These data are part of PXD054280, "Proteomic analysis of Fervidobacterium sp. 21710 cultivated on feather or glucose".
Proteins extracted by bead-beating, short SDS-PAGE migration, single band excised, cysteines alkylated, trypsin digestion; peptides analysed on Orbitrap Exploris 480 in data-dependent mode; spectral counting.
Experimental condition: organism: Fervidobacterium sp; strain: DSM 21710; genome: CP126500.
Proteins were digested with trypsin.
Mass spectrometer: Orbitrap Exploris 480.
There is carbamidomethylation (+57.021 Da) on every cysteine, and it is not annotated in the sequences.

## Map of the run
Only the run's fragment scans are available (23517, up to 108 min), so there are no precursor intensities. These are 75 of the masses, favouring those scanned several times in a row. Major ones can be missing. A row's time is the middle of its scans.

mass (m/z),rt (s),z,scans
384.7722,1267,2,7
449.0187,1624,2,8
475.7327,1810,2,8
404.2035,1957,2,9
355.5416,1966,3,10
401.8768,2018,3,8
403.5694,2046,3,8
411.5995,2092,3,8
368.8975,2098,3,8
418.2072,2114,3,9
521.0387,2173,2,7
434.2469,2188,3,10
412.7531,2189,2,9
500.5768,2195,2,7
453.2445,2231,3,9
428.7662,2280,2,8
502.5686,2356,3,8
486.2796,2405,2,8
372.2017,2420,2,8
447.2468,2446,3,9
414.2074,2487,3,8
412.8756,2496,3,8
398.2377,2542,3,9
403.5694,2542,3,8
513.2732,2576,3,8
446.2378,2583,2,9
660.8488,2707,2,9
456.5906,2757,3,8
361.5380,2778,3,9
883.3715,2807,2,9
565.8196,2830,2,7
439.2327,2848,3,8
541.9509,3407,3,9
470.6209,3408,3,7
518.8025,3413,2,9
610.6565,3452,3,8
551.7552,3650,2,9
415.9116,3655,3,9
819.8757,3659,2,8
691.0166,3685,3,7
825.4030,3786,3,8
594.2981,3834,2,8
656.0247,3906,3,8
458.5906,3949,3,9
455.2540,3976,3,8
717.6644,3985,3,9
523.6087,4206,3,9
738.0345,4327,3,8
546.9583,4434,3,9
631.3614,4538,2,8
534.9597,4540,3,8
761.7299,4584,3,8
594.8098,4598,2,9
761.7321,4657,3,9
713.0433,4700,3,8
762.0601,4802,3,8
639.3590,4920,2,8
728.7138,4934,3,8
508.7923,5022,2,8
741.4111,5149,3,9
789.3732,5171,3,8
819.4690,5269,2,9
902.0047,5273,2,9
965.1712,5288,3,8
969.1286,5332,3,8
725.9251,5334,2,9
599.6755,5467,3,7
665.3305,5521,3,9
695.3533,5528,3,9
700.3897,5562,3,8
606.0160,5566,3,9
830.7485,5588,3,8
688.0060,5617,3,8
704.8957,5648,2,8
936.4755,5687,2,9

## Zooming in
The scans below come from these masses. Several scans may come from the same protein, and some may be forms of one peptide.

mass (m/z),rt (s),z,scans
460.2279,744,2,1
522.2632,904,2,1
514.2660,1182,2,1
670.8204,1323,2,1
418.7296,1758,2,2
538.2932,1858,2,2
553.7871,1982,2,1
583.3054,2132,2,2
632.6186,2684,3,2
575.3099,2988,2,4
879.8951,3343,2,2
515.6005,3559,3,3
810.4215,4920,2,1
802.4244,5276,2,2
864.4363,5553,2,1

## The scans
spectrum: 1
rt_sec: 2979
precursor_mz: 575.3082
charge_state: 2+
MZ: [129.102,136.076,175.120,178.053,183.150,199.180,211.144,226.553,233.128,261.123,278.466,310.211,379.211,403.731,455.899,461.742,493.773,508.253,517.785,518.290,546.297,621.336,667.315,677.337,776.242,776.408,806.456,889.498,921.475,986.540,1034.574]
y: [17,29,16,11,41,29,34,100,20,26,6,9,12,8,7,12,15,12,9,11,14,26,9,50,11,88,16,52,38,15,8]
Sequence: YPIVMNSVAR (99%)
Protein: Malonyl CoA-acyl carrier protein transacylase (fabD, A0A7V4KBB6, Fervidobacterium pennivorans)
Fragment matches: 175.120 [y1] | 546.297 [y5] | 677.337 [y6] | 776.408 [y7] | 889.498 [y8] | 986.540 [y9] | 493.773 [y9++] | 261.123 [b2] | 233.128 [a2] | 183.150 [int. PI-CO] | 211.144 [int. PI] | 310.211 [int. PIV] | 136.076 [Imm-Y]

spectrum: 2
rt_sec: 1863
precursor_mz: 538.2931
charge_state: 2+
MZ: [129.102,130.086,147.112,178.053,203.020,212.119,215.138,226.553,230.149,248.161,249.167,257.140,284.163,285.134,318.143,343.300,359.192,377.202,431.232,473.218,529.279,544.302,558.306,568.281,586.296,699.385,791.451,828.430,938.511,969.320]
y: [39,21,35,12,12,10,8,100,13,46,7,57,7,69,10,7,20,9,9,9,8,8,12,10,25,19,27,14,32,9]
Sequence: HFSTLIETK (99%)
Protein: Malonyl CoA-acyl carrier protein transacylase (fabD, A0A7V4KBB6, Fervidobacterium pennivorans)
Fragment matches: 147.112 [y1] | 248.161 [y2] | 377.202 [y3] | 791.451 [y7] | 938.511 [y8] | 285.134 [b2] | 473.218 [b4] | 586.296 [b5] | 699.385 [b6] | 828.430 [b7] | 129.102 [y1-H2O] | 130.086 [y1-NH3] | 230.149 [y2-H2O] | 359.192 [y3-H2O] | 568.281 [b5-H2O] | 257.140 [a2] | 558.306 [a5] | 529.279 [precursor-H2O++] | 215.138 [int. TL]

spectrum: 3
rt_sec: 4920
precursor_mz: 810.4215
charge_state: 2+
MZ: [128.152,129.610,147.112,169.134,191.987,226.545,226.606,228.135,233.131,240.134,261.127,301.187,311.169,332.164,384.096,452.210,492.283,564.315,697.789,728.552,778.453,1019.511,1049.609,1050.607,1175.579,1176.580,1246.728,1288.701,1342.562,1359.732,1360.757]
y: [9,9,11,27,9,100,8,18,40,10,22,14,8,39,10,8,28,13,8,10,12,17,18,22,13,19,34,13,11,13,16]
Sequence: M(+15.99)IALGVN(+0.98)EFVEVGPK (80%)
Protein: Malonyl CoA-acyl carrier protein transacylase (fabD, A0A7V4KBB6, Fervidobacterium pennivorans), if the peptide is right
Fragment matches: 147.112 [y1] | 301.187 [y3] | 1019.511 [y9] | 1175.579 [y11] | 1288.701 [y12] | 1359.732 [y13] | 261.127 [b2] | 332.164 [b3] | 233.131 [a2]

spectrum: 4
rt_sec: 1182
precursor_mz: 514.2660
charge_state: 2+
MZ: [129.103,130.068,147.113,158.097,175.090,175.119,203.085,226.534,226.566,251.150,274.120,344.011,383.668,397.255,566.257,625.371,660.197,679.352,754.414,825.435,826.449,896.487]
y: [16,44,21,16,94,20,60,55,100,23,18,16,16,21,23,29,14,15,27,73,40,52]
Sequence: MAAEVEHIK (99%)
Protein: Malonyl CoA-acyl carrier protein transacylase (fabD, A0A7V4KBB6, Fervidobacterium pennivorans)
Fragment matches: 147.113 [y1] | 397.255 [y3] | 625.371 [y5] | 754.414 [y6] | 825.435 [y7] | 896.487 [y8] | 203.085 [b2] | 274.120 [b3] | 129.103 [y1-H2O] | 175.090 [a2] | 251.150 [int. HI]

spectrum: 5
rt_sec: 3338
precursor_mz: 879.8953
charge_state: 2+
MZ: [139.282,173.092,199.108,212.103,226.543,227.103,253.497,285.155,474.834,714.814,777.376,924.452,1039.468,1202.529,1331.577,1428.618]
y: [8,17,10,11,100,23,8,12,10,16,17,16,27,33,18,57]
Sequence: ATGTPEYDFTDETGVR (90%)
Protein: DUF1015 domain-containing protein (ENT72_00895, A0A7C4RXI8, Fervidobacterium pennivorans)
Fragment matches: 777.376 [y7] | 924.452 [y8] | 1039.468 [y9] | 1202.529 [y10] | 1331.577 [y11] | 1428.618 [y12] | 714.814 [y12++] | 173.092 [b2] | 212.103 [b3-H2O] | 199.108 [int. TP] | 227.103 [int. PE]

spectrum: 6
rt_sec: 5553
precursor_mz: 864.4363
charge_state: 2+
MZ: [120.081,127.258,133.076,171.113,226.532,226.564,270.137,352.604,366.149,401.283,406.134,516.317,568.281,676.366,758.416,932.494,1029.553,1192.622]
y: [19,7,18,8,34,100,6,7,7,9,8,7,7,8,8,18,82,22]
Sequence: VAFAM(+15.99)YPTSIDDLLR (90%)
Protein: DUF1015 domain-containing protein (ENT72_00895, A0A7C4RXI8, Fervidobacterium pennivorans)
Fragment matches: 401.283 [y3] | 516.317 [y4] | 932.494 [y8] | 1029.553 [y9] | 1192.622 [y10] | 171.113 [b2] | 366.149 [int. FAM(+15.99)] | 120.081 [Imm-F]

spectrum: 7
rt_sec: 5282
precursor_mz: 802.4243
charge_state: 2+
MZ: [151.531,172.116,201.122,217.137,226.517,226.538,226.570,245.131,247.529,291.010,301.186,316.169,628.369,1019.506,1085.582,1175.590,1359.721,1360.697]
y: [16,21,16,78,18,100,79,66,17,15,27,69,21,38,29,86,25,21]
Sequence: MIALGVN(+0.98)EFVEVGPK (95%)
Protein: Malonyl CoA-acyl carrier protein transacylase (fabD, A0A7V4KBB6, Fervidobacterium pennivorans)
Fragment matches: 301.186 [y3] | 628.369 [y6] | 1019.506 [y9] | 1175.590 [y11] | 1359.721 [y13] | 245.131 [b2] | 316.169 [b3] | 1360.697 [b13] | 217.137 [a2]

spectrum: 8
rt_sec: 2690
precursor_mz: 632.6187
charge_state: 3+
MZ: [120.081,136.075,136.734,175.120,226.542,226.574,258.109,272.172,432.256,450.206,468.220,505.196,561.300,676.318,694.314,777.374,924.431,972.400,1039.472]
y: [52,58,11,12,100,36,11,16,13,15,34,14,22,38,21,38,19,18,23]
Against scan 5, the neutral mass is about 137.06 Da heavier. The peaks in common include that scan's y7, y8 and y9.
Sequence: HATGTPEYDFTDETGVR (99%)
Protein: DUF1015 domain-containing protein (ENT72_00895, A0A7C4RXI8, Fervidobacterium pennivorans)
Fragment matches: 175.120 [y1] | 432.256 [y4] | 561.300 [y5] | 676.318 [y6] | 777.374 [y7] | 924.431 [y8] | 1039.472 [y9] | 468.220 [b5] | 694.314 [b7] | 972.400 [b9] | 450.206 [b5-H2O] | 505.196 [int. PEYD] | 120.081 [Imm-F] | 136.075 [Imm-Y]

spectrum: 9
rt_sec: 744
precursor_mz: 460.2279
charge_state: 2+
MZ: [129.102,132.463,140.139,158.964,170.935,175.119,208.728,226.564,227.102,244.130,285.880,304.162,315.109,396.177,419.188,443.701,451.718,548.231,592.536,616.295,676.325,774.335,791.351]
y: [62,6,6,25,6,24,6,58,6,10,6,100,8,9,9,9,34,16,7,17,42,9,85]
Sequence: KDKEDER (99%)
Protein: DUF1015 domain-containing protein (ENT72_00895, A0A7C4RXI8, Fervidobacterium pennivorans)
Fragment matches: 175.119 [y1] | 304.162 [y2] | 419.188 [y3] | 548.231 [y4] | 676.325 [y5] | 791.351 [y6] | 396.177 [y6++] | 244.130 [b2] | 616.295 [b5] | 227.102 [b2-NH3] | 451.718 [precursor-NH3++]

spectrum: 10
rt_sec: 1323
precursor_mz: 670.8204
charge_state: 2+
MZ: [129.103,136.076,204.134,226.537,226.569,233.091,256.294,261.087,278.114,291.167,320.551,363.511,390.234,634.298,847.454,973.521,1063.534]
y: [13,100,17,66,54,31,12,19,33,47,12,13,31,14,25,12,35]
Sequence: YNSEEQTVVSGK (90%)
Protein: Malonyl CoA-acyl carrier protein transacylase (fabD, A0A7V4KBB6, Fervidobacterium pennivorans)
Fragment matches: 204.134 [y2] | 291.167 [y3] | 390.234 [y4] | 847.454 [y8] | 1063.534 [y10] | 278.114 [b2] | 129.103 [y1-H2O] | 261.087 [b2-NH3] | 136.076 [Imm-Y]

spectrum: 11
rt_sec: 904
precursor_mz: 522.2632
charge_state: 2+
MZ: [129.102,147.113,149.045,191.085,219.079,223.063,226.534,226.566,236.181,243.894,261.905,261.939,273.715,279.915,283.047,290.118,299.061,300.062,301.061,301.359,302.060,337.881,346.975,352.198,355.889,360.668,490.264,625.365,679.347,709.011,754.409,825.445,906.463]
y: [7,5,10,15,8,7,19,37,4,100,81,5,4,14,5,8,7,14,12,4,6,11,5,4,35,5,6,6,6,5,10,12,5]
Compared with scan 4, the neutral mass is about 15.99 Da heavier. Shared peaks include scan 4's y1, y5, y6 and y7. Shifted by that mass: scan 4's b2 to 219.079, b3 to 290.118.
Sequence: M(+15.99)AAEVEHIK (90%)
Protein: Malonyl CoA-acyl carrier protein transacylase (fabD, A0A7V4KBB6, Fervidobacterium pennivorans)
Fragment matches: 147.113 [y1] | 625.365 [y5] | 754.409 [y6] | 825.445 [y7] | 219.079 [b2] | 290.118 [b3] | 129.102 [y1-H2O] | 191.085 [a2] | 490.264 [precursor-CH4SO++]

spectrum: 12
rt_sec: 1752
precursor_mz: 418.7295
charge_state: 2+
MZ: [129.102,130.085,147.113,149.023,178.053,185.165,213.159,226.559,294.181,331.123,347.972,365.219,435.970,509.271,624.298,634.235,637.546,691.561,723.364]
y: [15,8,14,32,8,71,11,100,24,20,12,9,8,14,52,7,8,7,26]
Sequence: LVDSGAFK (99%)
Protein: DUF1015 domain-containing protein (ENT72_00895, A0A7C4RXI8, Fervidobacterium pennivorans)
Fragment matches: 147.113 [y1] | 294.181 [y2] | 365.219 [y3] | 509.271 [y5] | 624.298 [y6] | 723.364 [y7] | 213.159 [b2] | 129.102 [y1-H2O] | 130.085 [y1-NH3] | 185.165 [a2] | 331.123 [int. DSGA]

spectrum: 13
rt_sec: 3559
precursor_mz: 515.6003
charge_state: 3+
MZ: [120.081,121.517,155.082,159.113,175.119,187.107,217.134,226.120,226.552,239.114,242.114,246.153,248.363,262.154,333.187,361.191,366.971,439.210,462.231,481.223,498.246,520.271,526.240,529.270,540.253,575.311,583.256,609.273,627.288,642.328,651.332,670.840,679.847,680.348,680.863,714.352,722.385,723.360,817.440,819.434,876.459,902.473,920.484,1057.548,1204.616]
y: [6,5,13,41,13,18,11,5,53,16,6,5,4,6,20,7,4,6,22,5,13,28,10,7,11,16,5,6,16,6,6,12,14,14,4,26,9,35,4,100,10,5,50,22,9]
Sequence: VSGPFHTPFLESAR (99%)
Protein: Malonyl CoA-acyl carrier protein transacylase (fabD, A0A7V4KBB6, Fervidobacterium pennivorans)
Fragment matches: 175.119 [y1] | 246.153 [y2] | 333.187 [y3] | 462.231 [y4] | 575.311 [y5] | 722.385 [y6] | 819.434 [y7] | 920.484 [y8] | 1057.548 [y9] | 529.270 [y9++] | 1204.616 [y10] | 651.332 [y11++] | 679.847 [y12++] | 723.360 [y13++] | 187.107 [b2] | 902.473 [y8-H2O] | 520.271 [y9-H2O++] | 642.328 [y11-H2O++] | 670.840 [y12-H2O++] | 714.352 [y13-H2O++] | 226.120 [b3-H2O] | 159.113 [a2] | 155.082 [int. GP] | 239.114 [int. HT] | 242.114 [int. SGP] | 439.210 [int. GPFH] | 120.081 [Imm-F] | 680.348 [y12++ isotope]

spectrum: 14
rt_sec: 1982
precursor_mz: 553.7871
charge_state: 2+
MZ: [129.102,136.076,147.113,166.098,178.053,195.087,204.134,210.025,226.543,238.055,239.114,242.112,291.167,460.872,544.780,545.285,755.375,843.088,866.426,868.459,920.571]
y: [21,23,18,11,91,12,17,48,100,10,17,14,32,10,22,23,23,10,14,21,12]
Sequence: HTIGMYLSGK (99%)
Protein: DUF1015 domain-containing protein (ENT72_00895, A0A7C4RXI8, Fervidobacterium pennivorans)
Fragment matches: 147.113 [y1] | 204.134 [y2] | 291.167 [y3] | 755.375 [y7] | 868.459 [y8] | 239.114 [b2] | 129.102 [y1-H2O] | 544.780 [precursor-H2O++] | 136.076 [Imm-Y] | 545.285 [precursor-H2O++ isotope]

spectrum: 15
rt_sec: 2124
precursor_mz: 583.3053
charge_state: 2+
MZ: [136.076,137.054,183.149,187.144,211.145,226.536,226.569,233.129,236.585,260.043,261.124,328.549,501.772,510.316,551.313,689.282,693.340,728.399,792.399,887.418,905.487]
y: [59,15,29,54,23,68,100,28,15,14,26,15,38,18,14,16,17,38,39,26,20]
Against scan 1, this peptide measures about 15.99 Da heavier. The peaks in common include scan 1's b2. Moved by the same mass, divided by the ion's charge: that scan's y6 to 693.340, y7 to 792.399, y8 to 905.487, y9++ to 501.772.
Sequence: YPIVM(+15.99)NSVAR (90%)
Protein: Malonyl CoA-acyl carrier protein transacylase (fabD, A0A7V4KBB6, Fervidobacterium pennivorans)
Fragment matches: 693.340 [y6] | 792.399 [y7] | 905.487 [y8] | 501.772 [y9++] | 261.124 [b2] | 728.399 [y7-CH4SO] | 233.129 [a2] | 136.076 [Imm-Y]

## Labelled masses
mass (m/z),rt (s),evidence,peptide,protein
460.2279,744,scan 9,KDKEDER,DUF1015 domain-containing protein (A0A7C4RXI8)
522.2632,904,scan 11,M(+15.99)AAEVEHIK,fabD
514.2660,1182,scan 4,MAAEVEHIK,fabD
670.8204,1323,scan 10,YNSEEQTVVSGK,fabD
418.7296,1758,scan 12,LVDSGAFK,DUF1015 domain-containing protein (A0A7C4RXI8)
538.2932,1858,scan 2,HFSTLIETK,fabD
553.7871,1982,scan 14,HTIGMYLSGK,DUF1015 domain-containing protein (A0A7C4RXI8)
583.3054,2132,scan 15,YPIVM(+15.99)NSVAR,fabD
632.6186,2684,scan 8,HATGTPEYDFTDETGVR,DUF1015 domain-containing protein (A0A7C4RXI8)
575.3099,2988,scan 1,YPIVMNSVAR,fabD
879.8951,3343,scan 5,ATGTPEYDFTDETGVR,DUF1015 domain-containing protein (A0A7C4RXI8)
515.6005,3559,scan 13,VSGPFHTPFLESAR,fabD
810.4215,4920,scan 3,M(+15.99)IALGVN(+0.98)EFVEVGPK (uncertain),"fabD, if the peptide is right"
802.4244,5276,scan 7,MIALGVN(+0.98)EFVEVGPK,fabD
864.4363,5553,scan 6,VAFAM(+15.99)YPTSIDDLLR,DUF1015 domain-containing protein (A0A7C4RXI8)

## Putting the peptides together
- Scans 1, 2, 4, 7, 10, 11, 13 and 15: 6 peptides of Malonyl CoA-acyl carrier protein transacylase (fabD, A0A7V4KBB6, Fervidobacterium pennivorans). These scans cover residues 154-165, 188-201, 204-212, 218-227, 256-270 and 286-294 of its 304 residues. Scan 3 may belong here too.
- Scans 5, 6, 8, 9, 12 and 14: 6 peptides of DUF1015 domain-containing protein (ENT72_00895, A0A7C4RXI8, Fervidobacterium pennivorans). These scans cover residues 126-132, 163-179, 292-301 and 361-383 of its 411 residues.